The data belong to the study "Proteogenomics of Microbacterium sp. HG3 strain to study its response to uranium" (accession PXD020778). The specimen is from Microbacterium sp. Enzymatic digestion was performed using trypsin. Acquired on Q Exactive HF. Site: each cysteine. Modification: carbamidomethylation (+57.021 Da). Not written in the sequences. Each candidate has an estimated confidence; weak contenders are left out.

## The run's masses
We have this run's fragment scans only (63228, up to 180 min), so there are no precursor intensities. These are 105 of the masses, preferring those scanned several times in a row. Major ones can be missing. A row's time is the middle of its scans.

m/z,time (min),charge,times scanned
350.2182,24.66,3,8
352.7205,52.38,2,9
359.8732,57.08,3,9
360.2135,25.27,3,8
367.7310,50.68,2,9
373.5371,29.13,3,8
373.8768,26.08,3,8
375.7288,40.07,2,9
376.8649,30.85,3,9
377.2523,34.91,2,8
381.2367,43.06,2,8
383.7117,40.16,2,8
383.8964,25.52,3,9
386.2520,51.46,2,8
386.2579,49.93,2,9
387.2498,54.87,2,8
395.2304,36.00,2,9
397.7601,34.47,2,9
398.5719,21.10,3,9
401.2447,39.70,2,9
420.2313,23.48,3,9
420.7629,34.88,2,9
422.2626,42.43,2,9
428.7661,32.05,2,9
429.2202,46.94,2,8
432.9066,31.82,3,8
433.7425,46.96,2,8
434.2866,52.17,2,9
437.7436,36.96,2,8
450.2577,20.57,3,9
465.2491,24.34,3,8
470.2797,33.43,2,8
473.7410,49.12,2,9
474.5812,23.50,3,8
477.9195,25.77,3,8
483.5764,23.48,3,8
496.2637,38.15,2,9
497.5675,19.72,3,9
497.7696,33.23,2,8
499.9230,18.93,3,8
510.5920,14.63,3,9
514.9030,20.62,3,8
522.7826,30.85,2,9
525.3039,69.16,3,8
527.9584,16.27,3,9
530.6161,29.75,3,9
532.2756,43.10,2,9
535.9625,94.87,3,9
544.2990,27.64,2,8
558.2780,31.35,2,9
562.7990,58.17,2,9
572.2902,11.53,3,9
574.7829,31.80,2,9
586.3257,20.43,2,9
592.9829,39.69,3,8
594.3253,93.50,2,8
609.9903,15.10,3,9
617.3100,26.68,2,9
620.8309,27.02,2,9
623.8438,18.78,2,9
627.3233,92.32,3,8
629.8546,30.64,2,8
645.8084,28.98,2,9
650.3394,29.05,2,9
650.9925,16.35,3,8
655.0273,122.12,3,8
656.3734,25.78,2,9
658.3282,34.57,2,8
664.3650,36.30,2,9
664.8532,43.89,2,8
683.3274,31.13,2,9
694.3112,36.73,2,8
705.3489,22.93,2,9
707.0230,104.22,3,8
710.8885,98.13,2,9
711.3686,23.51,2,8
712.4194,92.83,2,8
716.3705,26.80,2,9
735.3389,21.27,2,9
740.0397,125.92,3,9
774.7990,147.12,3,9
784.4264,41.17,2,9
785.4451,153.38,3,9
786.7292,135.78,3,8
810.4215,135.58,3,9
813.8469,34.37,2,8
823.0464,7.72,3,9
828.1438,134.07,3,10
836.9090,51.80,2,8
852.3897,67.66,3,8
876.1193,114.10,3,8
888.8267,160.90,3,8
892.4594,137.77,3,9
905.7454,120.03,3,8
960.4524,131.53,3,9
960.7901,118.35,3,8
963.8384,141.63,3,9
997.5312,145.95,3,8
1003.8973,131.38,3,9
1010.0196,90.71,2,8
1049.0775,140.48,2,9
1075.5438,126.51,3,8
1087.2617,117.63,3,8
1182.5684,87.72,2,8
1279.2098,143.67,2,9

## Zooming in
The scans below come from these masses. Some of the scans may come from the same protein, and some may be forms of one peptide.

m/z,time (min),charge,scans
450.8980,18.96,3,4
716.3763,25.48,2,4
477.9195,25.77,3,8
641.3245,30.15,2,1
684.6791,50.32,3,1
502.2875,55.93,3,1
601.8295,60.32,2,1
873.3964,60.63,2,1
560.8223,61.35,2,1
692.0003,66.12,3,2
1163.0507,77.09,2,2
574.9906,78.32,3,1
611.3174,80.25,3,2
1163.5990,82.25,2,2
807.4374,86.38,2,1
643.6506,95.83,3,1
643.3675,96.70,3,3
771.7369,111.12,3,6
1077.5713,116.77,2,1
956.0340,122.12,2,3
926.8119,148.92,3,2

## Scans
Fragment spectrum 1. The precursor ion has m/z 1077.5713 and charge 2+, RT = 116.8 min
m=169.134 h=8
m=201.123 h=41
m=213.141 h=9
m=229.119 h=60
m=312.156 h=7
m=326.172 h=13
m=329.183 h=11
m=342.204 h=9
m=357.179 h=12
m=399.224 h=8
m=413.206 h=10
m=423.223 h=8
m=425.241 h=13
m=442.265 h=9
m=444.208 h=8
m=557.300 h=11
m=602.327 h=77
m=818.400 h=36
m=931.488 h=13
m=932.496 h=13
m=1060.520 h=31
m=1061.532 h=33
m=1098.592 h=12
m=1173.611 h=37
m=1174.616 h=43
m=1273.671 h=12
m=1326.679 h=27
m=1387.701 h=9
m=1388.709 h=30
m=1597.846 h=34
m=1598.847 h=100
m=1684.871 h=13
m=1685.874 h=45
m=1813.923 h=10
Possible identities:
1. DLLGASPLDVIELSEPATGTR 99%
Source protein: HSP90 family protein (F6W70_03250, A0AAD3X503, Microbacterium maritypicum)
Annotated peaks: 201.12 (a2), 229.12 (b2), 326.17 (PLD internal), 329.18 (LGAS internal), 342.20 (b3), 399.22 (b4), 413.21 (SPLD internal), 425.24 (PLDV internal), 557.30 (b6), 602.33 (y6), 818.40 (y8), 931.49 (y9), 932.50 (y9 M+1), 1060.52 (y10), 1061.53 (y10 M+1), 1173.61 (y11), 1174.62 (y11 M+1), 1387.70 (y13), 1597.85 (y15), 1684.87 (y16)

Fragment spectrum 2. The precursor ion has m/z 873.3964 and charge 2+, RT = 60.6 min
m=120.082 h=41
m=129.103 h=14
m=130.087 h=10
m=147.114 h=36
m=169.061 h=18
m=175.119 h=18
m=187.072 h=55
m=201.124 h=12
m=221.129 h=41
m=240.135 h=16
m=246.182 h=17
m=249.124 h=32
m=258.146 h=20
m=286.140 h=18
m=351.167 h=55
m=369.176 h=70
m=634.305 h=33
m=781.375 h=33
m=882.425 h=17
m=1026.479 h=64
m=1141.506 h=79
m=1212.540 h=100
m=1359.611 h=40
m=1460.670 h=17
Possible identities:
1. EGVTFADGSTFGSEDVK 99%
Source protein: ABC transporter substrate-binding protein (MLI01_30340, A0A4Y4BBE4, Microbacterium maritypicum)
Annotated peaks: 120.08 (Imm-F), 129.10 (y1-H2O), 130.09 (y1-NH3), 147.11 (y1), 169.06 (b2-H2O), 187.07 (b2), 201.12 (VT internal), 221.13 (TF-CO internal), 246.18 (y2), 249.12 (TF internal), 258.15 (a3), 286.14 (b3), 369.18 (b4-H2O), 634.31 (y6), 781.38 (y7), 882.43 (y8), 1026.48 (y10), 1141.51 (y11), 1212.54 (y12), 1359.61 (y13), 1460.67 (y14)

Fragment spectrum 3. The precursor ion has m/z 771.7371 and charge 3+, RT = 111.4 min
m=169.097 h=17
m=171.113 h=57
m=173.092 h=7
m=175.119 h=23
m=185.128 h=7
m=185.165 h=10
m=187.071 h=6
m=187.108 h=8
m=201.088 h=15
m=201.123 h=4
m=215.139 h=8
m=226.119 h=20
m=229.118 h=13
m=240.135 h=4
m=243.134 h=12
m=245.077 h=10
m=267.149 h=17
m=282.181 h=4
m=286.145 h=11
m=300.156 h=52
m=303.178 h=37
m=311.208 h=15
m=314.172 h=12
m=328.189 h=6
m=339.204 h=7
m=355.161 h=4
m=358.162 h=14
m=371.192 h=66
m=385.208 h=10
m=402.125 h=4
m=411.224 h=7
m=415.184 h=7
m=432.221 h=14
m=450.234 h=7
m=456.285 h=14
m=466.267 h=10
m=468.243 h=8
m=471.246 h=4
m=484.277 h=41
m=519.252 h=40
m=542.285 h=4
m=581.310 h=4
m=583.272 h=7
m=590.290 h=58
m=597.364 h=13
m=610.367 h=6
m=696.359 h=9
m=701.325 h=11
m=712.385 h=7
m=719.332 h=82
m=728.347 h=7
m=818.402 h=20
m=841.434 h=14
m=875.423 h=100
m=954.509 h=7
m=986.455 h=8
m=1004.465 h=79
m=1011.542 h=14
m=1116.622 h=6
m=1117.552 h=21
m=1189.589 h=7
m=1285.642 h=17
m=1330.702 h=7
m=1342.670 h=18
Possible identities: unassigned

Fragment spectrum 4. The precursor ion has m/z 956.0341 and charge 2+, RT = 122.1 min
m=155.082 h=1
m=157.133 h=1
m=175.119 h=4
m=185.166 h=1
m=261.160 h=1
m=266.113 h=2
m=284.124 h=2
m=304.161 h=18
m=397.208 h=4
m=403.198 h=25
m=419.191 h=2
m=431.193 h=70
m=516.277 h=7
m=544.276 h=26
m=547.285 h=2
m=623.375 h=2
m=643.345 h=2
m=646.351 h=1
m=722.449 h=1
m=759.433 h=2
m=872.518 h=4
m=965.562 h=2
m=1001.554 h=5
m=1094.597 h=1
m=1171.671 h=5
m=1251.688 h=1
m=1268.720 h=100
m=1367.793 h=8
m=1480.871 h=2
Possible identities:
1. (pyro)-QTAFLVPGLEILVKDER 99%
Annotated peaks: 155.08 (PG internal), 175.12 (y1), 261.16 (FL internal), 266.11 (b3-H2O), 284.12 (b3), 304.16 (y2), 397.21 (PGLE internal), 403.20 (a4), 419.19 (y3), 431.19 (b4), 544.28 (b5), 547.29 (y4), 623.38 (PGLEIL internal), 643.35 (b6), 646.35 (y5), 759.43 (y6), 872.52 (y7), 1001.55 (y8), 1171.67 (y10), 1251.69 (y11-NH3), 1268.72 (y11), 1367.79 (y12), 1480.87 (y13)

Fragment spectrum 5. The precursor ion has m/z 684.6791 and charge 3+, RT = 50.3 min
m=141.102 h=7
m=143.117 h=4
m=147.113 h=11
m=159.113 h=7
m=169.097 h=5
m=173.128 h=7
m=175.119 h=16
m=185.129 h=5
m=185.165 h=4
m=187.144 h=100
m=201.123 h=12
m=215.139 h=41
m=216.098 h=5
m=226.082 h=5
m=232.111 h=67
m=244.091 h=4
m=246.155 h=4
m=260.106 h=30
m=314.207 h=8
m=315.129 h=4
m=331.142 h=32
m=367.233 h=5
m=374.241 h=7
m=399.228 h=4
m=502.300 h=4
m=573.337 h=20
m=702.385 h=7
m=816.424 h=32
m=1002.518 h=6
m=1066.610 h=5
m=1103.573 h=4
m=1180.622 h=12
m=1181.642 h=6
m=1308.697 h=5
Possible identities:
1. TIVSQGEYATSVNEAQNLK 99%
Source protein: ABC transporter substrate-binding protein (MLI01_30340, A0A4Y4BBE4, Microbacterium maritypicum)
Annotated peaks: 147.11 (y1), 187.14 (a2), 215.14 (b2), 216.10 (SQ internal), 314.21 (b3), 315.13 (QGE internal), 374.24 (y3), 502.30 (y4), 573.34 (y5), 702.39 (y6), 816.42 (y7), 1002.52 (y9), 1103.57 (y10)

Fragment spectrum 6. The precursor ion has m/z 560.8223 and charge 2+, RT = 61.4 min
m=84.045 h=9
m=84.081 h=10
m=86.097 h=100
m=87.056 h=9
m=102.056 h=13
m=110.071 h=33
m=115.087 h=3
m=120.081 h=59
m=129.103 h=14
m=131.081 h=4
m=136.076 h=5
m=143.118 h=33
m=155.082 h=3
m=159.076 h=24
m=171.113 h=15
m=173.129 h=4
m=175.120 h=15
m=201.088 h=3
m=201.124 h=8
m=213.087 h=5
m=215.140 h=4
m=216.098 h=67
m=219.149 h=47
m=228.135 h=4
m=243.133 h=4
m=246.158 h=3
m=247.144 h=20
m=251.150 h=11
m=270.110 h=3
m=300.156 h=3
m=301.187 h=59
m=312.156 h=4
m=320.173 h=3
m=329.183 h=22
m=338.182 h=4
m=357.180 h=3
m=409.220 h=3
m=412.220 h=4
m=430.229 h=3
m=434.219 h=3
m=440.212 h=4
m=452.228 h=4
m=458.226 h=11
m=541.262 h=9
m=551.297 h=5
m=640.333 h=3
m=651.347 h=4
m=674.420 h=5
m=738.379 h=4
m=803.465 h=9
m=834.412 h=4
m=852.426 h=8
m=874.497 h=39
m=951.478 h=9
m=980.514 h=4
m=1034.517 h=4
Possible identities:
1. FVAETLATLR 90%
Source protein: Methionine aminopeptidase (map_2, A0A4Y4B6L1, Microbacterium maritypicum)
Annotated peaks: 84.05 (Imm-E-H2O), 86.10 (Imm-L/I), 102.06 (Imm-E), 120.08 (Imm-F), 175.12 (y1), 219.15 (a2), 247.14 (b2), 300.16 (VAE internal), 674.42 (y6), 803.47 (y7), 874.50 (y8)

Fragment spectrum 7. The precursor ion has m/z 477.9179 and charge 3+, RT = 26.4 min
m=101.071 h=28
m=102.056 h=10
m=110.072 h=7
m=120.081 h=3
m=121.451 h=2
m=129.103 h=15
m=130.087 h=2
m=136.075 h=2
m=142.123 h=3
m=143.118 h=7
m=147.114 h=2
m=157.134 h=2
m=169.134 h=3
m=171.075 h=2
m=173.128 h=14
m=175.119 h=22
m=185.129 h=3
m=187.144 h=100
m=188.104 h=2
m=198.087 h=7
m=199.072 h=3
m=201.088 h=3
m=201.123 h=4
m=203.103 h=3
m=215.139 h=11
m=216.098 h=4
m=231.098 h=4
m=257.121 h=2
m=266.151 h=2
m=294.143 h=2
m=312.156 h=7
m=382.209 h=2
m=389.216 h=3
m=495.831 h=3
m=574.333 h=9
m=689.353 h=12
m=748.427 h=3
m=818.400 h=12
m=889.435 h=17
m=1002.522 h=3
Possible identities:
1. TLQSLAEDGKVDR 99%
Annotated peaks: 101.07 (Imm-Q), 102.06 (Imm-E), 157.13 (LA-CO internal), 173.13 (SL-CO internal), 175.12 (y1), 185.13 (LA internal), 187.14 (a2), 188.10 (QS-CO internal), 198.09 (QS-H2O internal), 201.09 (AE internal), 201.12 (SL internal), 215.14 (b2), 216.10 (QS internal), 389.22 (y3), 574.33 (y5), 689.35 (y6), 818.40 (y7), 889.44 (y8), 1002.52 (y9)

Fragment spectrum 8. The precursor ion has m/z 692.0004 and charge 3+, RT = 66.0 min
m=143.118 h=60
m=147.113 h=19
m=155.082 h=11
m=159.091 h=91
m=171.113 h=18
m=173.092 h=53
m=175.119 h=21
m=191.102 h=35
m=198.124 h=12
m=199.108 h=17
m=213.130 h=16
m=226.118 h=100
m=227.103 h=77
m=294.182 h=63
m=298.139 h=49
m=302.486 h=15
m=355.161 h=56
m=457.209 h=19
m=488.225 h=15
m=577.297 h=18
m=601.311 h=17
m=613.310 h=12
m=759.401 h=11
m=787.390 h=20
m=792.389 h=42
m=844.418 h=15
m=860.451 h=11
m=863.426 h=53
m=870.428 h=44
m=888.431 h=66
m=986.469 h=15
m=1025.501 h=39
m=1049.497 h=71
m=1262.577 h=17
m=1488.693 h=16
Possible identities:
1. RMAELWTHWASQGPEFK 90%
Annotated peaks: 147.11 (y1), 155.08 (GP internal), 159.09 (Imm-W), 199.11 (PE-CO internal), 227.10 (PE internal), 294.18 (y2), 488.23 (b4), 577.30 (y5), 601.31 (b5), 759.40 (a6), 787.39 (b6), 792.39 (y7), 863.43 (y8), 870.43 (b7-H2O), 888.43 (b7), 1025.50 (b8), 1049.50 (y9)

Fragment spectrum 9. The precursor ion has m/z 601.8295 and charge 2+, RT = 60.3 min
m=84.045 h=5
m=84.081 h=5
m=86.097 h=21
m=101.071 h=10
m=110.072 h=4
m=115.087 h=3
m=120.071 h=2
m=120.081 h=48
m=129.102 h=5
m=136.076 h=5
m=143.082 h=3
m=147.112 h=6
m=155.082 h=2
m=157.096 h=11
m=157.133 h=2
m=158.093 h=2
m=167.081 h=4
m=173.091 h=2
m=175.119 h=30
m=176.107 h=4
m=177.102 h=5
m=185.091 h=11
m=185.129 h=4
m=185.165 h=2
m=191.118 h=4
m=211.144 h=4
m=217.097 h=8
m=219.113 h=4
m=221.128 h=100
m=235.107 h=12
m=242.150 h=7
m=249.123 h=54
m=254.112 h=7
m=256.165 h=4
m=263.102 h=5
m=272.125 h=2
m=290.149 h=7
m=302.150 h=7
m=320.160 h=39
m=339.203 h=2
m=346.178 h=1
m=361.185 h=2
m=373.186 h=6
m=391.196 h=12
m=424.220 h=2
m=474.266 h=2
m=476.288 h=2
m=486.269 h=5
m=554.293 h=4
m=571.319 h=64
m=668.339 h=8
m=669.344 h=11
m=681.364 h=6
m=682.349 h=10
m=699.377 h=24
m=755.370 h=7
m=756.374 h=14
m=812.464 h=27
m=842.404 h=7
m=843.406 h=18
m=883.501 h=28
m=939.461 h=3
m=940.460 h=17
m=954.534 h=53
Possible identities:
1. TFAALQPLADR 99%
Source protein: Uncharacterized protein (PWF71_04930, A0AAJ5VD53, Microbacterium maritypicum)
Annotated peaks: 84.05 (Imm-Q-NH3), 86.10 (Imm-L/I), 101.07 (Imm-Q), 115.09 (AA-CO internal), 120.08 (Imm-F), 143.08 (AA internal), 157.13 (AL-CO internal), 158.09 (y1-NH3), 175.12 (y1), 185.13 (AL internal), 191.12 (FA-CO internal), 211.14 (PL internal), 219.11 (FA internal), 221.13 (a2), 242.15 (LQ internal), 249.12 (b2), 256.17 (AAL internal), 290.15 (y2), 302.15 (b3-H2O), 320.16 (b3), 339.20 (LQP internal), 361.19 (y3), 373.19 (b4-H2O), 391.20 (b4), 474.27 (y4), 486.27 (b5-H2O), 554.29 (y5-NH3), 571.32 (y5), 681.36 (y6-H2O), 682.35 (y6-NH3), 699.38 (y6), 812.46 (y7), 883.50 (y8), 954.53 (y9)
Apparently also in the isolation window: FDPSSPFGGYK, charge 2, m/z 601.28; its peaks: 147.11 (y1), 263.10 (b2), 424.22 (y4), 668.34 (y6), 755.37 (y7), 842.40 (y8), 939.46 (y9)

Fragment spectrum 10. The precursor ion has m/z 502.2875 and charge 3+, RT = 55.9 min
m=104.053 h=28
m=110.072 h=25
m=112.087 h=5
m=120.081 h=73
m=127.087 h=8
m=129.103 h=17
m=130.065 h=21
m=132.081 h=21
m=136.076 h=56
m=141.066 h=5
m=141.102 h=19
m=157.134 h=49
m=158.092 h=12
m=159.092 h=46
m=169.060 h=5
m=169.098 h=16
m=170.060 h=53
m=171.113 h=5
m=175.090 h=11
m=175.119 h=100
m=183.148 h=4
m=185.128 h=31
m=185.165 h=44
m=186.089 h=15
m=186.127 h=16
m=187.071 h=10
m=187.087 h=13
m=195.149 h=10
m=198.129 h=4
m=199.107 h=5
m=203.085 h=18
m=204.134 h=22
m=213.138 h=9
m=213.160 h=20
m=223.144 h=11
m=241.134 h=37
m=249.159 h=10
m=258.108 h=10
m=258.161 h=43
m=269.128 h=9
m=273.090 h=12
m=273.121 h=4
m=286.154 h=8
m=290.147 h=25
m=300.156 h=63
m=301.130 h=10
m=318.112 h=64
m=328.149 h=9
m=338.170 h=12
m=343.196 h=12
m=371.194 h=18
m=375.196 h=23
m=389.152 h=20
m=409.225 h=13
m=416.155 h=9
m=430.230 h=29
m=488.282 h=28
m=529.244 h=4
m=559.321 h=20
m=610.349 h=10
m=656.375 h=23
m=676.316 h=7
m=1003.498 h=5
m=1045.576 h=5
Possible identities:
1. WVLELGLREPHR 85%
Source protein: HSP90 family protein (F6W70_03250, A0AAD3X503, Microbacterium maritypicum)
Annotated peaks: 110.07 (Imm-H), 112.09 (Imm-R-NH3), 158.09 (y1-NH3), 159.09 (Imm-W), 175.12 (y1), 258.16 (a2), 286.15 (b2), 409.23 (y3), 610.35 (y10++)
Apparently also in the isolation window: IDYHFATPALAER, charge 3, m/z 501.92; its peaks: 375.20 (y3), 488.28 (y4), 529.24 (b4), 559.32 (y5), 656.38 (y6)

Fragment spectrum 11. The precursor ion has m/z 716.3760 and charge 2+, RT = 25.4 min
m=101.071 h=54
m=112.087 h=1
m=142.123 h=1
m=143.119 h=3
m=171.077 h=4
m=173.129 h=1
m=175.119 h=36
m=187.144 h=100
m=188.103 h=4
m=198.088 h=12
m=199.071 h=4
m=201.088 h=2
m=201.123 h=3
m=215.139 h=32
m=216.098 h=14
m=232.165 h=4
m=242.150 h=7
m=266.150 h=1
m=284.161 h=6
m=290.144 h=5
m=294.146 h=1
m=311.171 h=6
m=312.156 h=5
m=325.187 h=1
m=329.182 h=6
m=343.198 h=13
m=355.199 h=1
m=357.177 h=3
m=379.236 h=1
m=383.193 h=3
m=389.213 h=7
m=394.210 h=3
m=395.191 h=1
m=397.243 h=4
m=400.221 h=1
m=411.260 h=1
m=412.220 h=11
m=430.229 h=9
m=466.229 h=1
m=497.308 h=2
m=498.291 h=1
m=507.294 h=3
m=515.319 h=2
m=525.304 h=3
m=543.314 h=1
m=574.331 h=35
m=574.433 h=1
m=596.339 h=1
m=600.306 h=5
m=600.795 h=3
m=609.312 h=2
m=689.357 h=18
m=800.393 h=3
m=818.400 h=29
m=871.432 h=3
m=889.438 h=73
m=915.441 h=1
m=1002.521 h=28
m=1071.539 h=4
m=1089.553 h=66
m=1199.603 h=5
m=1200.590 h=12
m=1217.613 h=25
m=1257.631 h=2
Same neutral mass as scan 7, in a different charge state. Recurring here: scan 7's b2, y1, y3, y5, y6, y7, y8 and y9.
Possible identities:
1. TLQSLAEDGKVDR 99%
Annotated peaks: 101.07 (Imm-Q), 112.09 (Imm-R-NH3), 173.13 (SL-CO internal), 175.12 (y1), 187.14 (a2), 188.10 (QS-CO internal), 198.09 (QS-H2O internal), 201.09 (AE internal), 201.12 (SL internal), 215.14 (b2), 216.10 (QS internal), 242.15 (LQ internal), 290.14 (y2), 311.17 (LQS-H2O internal), 325.19 (b3-H2O), 329.18 (LQS internal), 343.20 (b3), 389.21 (y3), 400.22 (QSLA internal), 412.22 (b4-H2O), 430.23 (b4), 515.32 (a5), 525.30 (b5-H2O), 543.31 (b5), 574.33 (y5), 596.34 (b6-H2O), 600.31 (y11-H2O++), 600.80 (y11-NH3++), 609.31 (y11++), 689.36 (y6), 800.39 (y7-H2O), 818.40 (y7), 871.43 (y8-H2O), 889.44 (y8), 915.44 (b9), 1002.52 (y9), 1071.54 (y10-H2O), 1089.55 (y10), 1199.60 (y11-H2O), 1200.59 (y11-NH3), 1217.61 (y11), 1257.63 (b12)

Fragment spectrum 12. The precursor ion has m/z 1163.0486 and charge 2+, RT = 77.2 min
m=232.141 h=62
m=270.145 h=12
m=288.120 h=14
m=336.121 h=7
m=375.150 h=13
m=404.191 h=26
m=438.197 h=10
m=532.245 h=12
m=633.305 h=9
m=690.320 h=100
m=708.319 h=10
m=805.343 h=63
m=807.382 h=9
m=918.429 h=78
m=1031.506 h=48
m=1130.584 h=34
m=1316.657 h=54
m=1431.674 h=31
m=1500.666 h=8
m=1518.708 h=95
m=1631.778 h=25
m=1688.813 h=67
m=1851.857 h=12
Possible identities:
1. VSTADYGLSDGEVILDGTQGDGR 99%
Annotated peaks: 232.14 (y2), 270.15 (b3-H2O), 288.12 (TAD internal), 336.12 (DYG internal), 375.15 (STAD internal), 404.19 (y4), 532.25 (y5), 633.31 (y6), 690.32 (y7), 805.34 (y8), 807.38 (b8), 918.43 (y9), 1031.51 (y10), 1130.58 (y11), 1316.66 (y13), 1431.67 (y14), 1518.71 (y15), 1631.78 (y16), 1688.81 (y17), 1851.86 (y18)

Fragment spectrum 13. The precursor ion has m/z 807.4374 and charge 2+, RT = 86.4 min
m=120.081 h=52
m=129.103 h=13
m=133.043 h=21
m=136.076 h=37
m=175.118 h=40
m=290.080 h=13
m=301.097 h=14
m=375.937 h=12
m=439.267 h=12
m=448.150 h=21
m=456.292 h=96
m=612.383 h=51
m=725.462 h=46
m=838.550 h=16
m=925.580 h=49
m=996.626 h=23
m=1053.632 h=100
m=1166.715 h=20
Possible identities:
1. ASCELGASLLGVPALR 85%
2. ASCELGASILGVPALR 15%
Annotated peaks (top candidate): 133.04 (Imm-C(cam)), 175.12 (y1), 290.08 (CE internal), 301.10 (b3-H2O), 439.27 (y4-NH3), 448.15 (b4), 456.29 (y4), 612.38 (y6), 725.46 (y7), 838.55 (y8), 925.58 (y9), 996.63 (y10), 1053.63 (y11), 1166.72 (y12)

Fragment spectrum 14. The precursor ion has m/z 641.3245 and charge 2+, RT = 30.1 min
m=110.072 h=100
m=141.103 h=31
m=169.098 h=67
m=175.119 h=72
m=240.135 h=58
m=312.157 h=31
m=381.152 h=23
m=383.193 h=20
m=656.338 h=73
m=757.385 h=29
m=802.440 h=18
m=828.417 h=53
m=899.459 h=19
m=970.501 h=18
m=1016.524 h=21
Possible identities:
1. (ac)-TAPAAATPTPADR 99%
Annotated peaks: 141.10 (AP-CO internal), 169.10 (AP internal), 175.12 (y1), 240.14 (APA internal), 312.16 (b3), 383.19 (b4), 656.34 (y6), 757.39 (y7), 828.42 (y8), 899.46 (y9), 970.50 (y10)

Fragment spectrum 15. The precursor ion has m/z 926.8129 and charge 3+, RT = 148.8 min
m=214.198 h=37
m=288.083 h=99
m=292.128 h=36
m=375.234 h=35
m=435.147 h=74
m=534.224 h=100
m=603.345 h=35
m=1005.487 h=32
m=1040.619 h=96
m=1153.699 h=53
Possible identities:
1. DGDFVVTLGCGNVYQIIPQVLDSLR 90%
Source protein: UDP-N-acetylmuramate--L-alanine ligase (murC, A0AAD3X627, Microbacterium maritypicum)
Annotated peaks: 288.08 (b3), 292.13 (YQ internal), 375.23 (y3), 435.15 (b4), 534.22 (b5), 603.35 (y5), 1040.62 (y9), 1153.70 (y10)

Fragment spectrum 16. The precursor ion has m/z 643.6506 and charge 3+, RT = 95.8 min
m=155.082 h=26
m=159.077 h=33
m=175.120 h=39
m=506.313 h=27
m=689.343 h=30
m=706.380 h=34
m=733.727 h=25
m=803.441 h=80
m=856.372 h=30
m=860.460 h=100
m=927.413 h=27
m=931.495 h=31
Possible identities:
1. SADDPDALAAAAGPAEAFLR 90%
Annotated peaks: 155.08 (GP internal), 159.08 (b2), 175.12 (y1), 506.31 (y4), 706.38 (y6), 803.44 (y7), 856.37 (b9), 860.46 (y8), 927.41 (b10), 931.50 (y9)

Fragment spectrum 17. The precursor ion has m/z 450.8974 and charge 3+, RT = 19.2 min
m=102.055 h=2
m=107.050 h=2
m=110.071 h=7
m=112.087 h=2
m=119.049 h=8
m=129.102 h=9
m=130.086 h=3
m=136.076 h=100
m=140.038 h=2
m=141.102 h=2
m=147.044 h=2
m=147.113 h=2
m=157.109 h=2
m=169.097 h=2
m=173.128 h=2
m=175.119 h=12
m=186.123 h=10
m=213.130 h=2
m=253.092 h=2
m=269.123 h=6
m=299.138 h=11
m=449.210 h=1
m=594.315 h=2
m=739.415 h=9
Possible identities: no peptide assigned

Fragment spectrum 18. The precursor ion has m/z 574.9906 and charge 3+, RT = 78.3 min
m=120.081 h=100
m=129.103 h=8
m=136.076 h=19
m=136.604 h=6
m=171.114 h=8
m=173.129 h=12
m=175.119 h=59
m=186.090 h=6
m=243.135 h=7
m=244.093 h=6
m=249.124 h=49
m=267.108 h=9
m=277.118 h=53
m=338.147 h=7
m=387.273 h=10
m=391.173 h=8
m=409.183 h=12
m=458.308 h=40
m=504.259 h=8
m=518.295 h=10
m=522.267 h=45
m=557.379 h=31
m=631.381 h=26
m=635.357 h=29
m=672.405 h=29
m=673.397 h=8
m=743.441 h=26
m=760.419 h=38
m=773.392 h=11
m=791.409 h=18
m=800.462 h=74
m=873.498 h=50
Possible identities: none found
Several fragments fit a peptide of similar m/z: EHAALLSSLGADVALVR, charge 3, m/z 574.66; its peaks: 175.12 (y1), 267.11 (b2), 338.15 (b3), 387.27 (y3), 409.18 (b4), 458.31 (y4), 522.27 (b5), 557.38 (y5), 672.41 (y6), 743.44 (y7), 800.46 (y8)

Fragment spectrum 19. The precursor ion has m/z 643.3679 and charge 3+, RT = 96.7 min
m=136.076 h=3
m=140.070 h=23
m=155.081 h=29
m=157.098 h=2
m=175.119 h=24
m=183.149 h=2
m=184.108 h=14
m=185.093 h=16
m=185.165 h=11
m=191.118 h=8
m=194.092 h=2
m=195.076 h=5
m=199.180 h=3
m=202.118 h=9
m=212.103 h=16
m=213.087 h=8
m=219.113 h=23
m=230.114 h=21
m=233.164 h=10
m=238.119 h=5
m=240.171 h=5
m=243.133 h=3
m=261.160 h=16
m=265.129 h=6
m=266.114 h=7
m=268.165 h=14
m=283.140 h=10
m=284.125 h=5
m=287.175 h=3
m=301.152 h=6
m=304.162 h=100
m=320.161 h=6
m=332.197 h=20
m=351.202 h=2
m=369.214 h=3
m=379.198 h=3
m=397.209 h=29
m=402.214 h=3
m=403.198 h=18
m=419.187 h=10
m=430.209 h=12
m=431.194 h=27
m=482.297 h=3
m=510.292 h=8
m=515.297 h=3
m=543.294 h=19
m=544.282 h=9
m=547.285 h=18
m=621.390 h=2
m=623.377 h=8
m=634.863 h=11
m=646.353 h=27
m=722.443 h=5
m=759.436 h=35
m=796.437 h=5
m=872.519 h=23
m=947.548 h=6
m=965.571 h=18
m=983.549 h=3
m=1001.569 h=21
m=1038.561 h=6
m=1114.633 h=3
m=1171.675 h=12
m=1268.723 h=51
Relative to scan 4, the neutral mass is about 17.03 Da heavier. The peaks in common include scan 4's y3, y4, y5, y6, y7, y8, y10 and y11. Moved by the same mass: scan 4's b3 to 301.15.
Possible identities:
1. QTAFLVPGLEILVKDER 99%
Annotated peaks: 155.08 (PG internal), 175.12 (y1), 191.12 (AF-CO internal), 202.12 (a2), 212.10 (b2-H2O), 213.09 (b2-NH3), 219.11 (AF internal), 230.11 (b2), 233.16 (FL-CO internal), 243.13 (LE internal), 261.16 (FL internal), 268.17 (PGL internal), 283.14 (b3-H2O), 284.13 (b3-NH3), 301.15 (b3), 304.16 (y2), 320.16 (TAF internal), 332.20 (AFL internal), 397.21 (PGLE internal), 419.19 (y3), 430.21 (b4-H2O), 431.19 (b4-NH3), 510.29 (PGLEI internal), 543.29 (b5-H2O), 544.28 (b5-NH3), 547.29 (y4), 623.38 (PGLEIL internal), 634.86 (y11++), 646.35 (y5), 759.44 (y6), 796.44 (b8-H2O), 872.52 (y7), 983.55 (y8-H2O), 1001.57 (y8), 1038.56 (b10-H2O), 1114.63 (y9), 1171.68 (y10), 1268.72 (y11)

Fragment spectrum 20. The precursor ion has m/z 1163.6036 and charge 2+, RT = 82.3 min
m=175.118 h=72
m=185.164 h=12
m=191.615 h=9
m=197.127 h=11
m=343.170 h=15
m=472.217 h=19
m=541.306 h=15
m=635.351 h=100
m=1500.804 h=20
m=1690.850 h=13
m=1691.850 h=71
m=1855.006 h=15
Possible identities:
1. ARDEGPVTPYPVPVPDFALER as its M+1 isotope 60%
Annotated peaks: 175.12 (y1), 197.13 (PV internal), 343.17 (b3), 472.22 (b4), 635.35 (y5), 1690.85 (b16), 1691.85 (b16 M+1)

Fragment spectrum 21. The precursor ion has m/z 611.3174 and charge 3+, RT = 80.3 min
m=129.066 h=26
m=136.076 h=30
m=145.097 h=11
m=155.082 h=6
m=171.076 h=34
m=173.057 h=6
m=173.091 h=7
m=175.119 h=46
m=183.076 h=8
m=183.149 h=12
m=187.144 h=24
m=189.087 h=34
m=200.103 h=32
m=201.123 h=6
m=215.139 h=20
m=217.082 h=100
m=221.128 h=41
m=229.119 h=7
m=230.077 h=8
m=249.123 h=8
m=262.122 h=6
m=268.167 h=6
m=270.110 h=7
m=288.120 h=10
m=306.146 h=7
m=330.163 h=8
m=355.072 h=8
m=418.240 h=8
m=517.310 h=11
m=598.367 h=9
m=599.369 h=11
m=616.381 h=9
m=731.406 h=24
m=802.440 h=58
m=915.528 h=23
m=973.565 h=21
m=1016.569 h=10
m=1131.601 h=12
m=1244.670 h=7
Possible identities:
1. TDAQATLDTIADVVKDR 99%
Annotated peaks: 145.10 (AT-CO internal), 155.08 (AT-H2O internal), 173.09 (AT internal), 175.12 (y1), 187.14 (TL-CO internal), 189.09 (a2), 200.10 (AQ internal), 201.12 (LD-CO internal), 215.14 (TL internal), 217.08 (b2), 229.12 (LD internal), 270.11 (b3-H2O), 288.12 (b3), 418.24 (y3), 517.31 (y4), 598.37 (y5-H2O), 616.38 (y5), 731.41 (y6), 802.44 (y7), 915.53 (y8), 1016.57 (y9), 1131.60 (y10), 1244.67 (y11)

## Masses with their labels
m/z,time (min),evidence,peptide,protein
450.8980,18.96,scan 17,unknown,-
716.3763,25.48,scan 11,TLQSLAEDGKVDR,-
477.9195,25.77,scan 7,TLQSLAEDGKVDR,-
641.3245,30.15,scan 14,(ac)-TAPAAATPTPADR,-
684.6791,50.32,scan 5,TIVSQGEYATSVNEAQNLK,ABC transporter substrate-binding protein (A0A4Y4BBE4)
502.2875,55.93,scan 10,WVLELGLREPHR,HSP90 family protein (A0AAD3X503)
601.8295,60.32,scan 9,TFAALQPLADR,Uncharacterized protein (A0AAJ5VD53)
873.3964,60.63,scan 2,EGVTFADGSTFGSEDVK,ABC transporter substrate-binding protein (A0A4Y4BBE4)
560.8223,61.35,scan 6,FVAETLATLR,Methionine aminopeptidase (A0A4Y4B6L1)
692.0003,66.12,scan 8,RMAELWTHWASQGPEFK,-
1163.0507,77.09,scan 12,VSTADYGLSDGEVILDGTQGDGR,-
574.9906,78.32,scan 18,unknown,-
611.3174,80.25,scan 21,TDAQATLDTIADVVKDR,-
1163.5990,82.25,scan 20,ARDEGPVTPYPVPVPDFALER as its M+1 isotope (uncertain),-
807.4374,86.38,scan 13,ASCELGASLLGVPALR,-
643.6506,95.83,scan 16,SADDPDALAAAAGPAEAFLR,-
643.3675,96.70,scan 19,QTAFLVPGLEILVKDER,-
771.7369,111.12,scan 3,unknown,-
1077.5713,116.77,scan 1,DLLGASPLDVIELSEPATGTR,HSP90 family protein (A0AAD3X503)
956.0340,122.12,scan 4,(pyro)-QTAFLVPGLEILVKDER,-
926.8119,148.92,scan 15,DGDFVVTLGCGNVYQIIPQVLDSLR,murC

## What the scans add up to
- Scans 1 and 10: 2 peptides of HSP90 family protein (F6W70_03250, A0AAD3X503, Microbacterium maritypicum). These scans cover residues 232-252 and 332-343 of its 614 residues.
- Scans 2 and 5: 2 peptides of ABC transporter substrate-binding protein (MLI01_30340, A0A4Y4BBE4, Microbacterium maritypicum). These scans cover residues 108-124 and 361-379 of its 515 residues.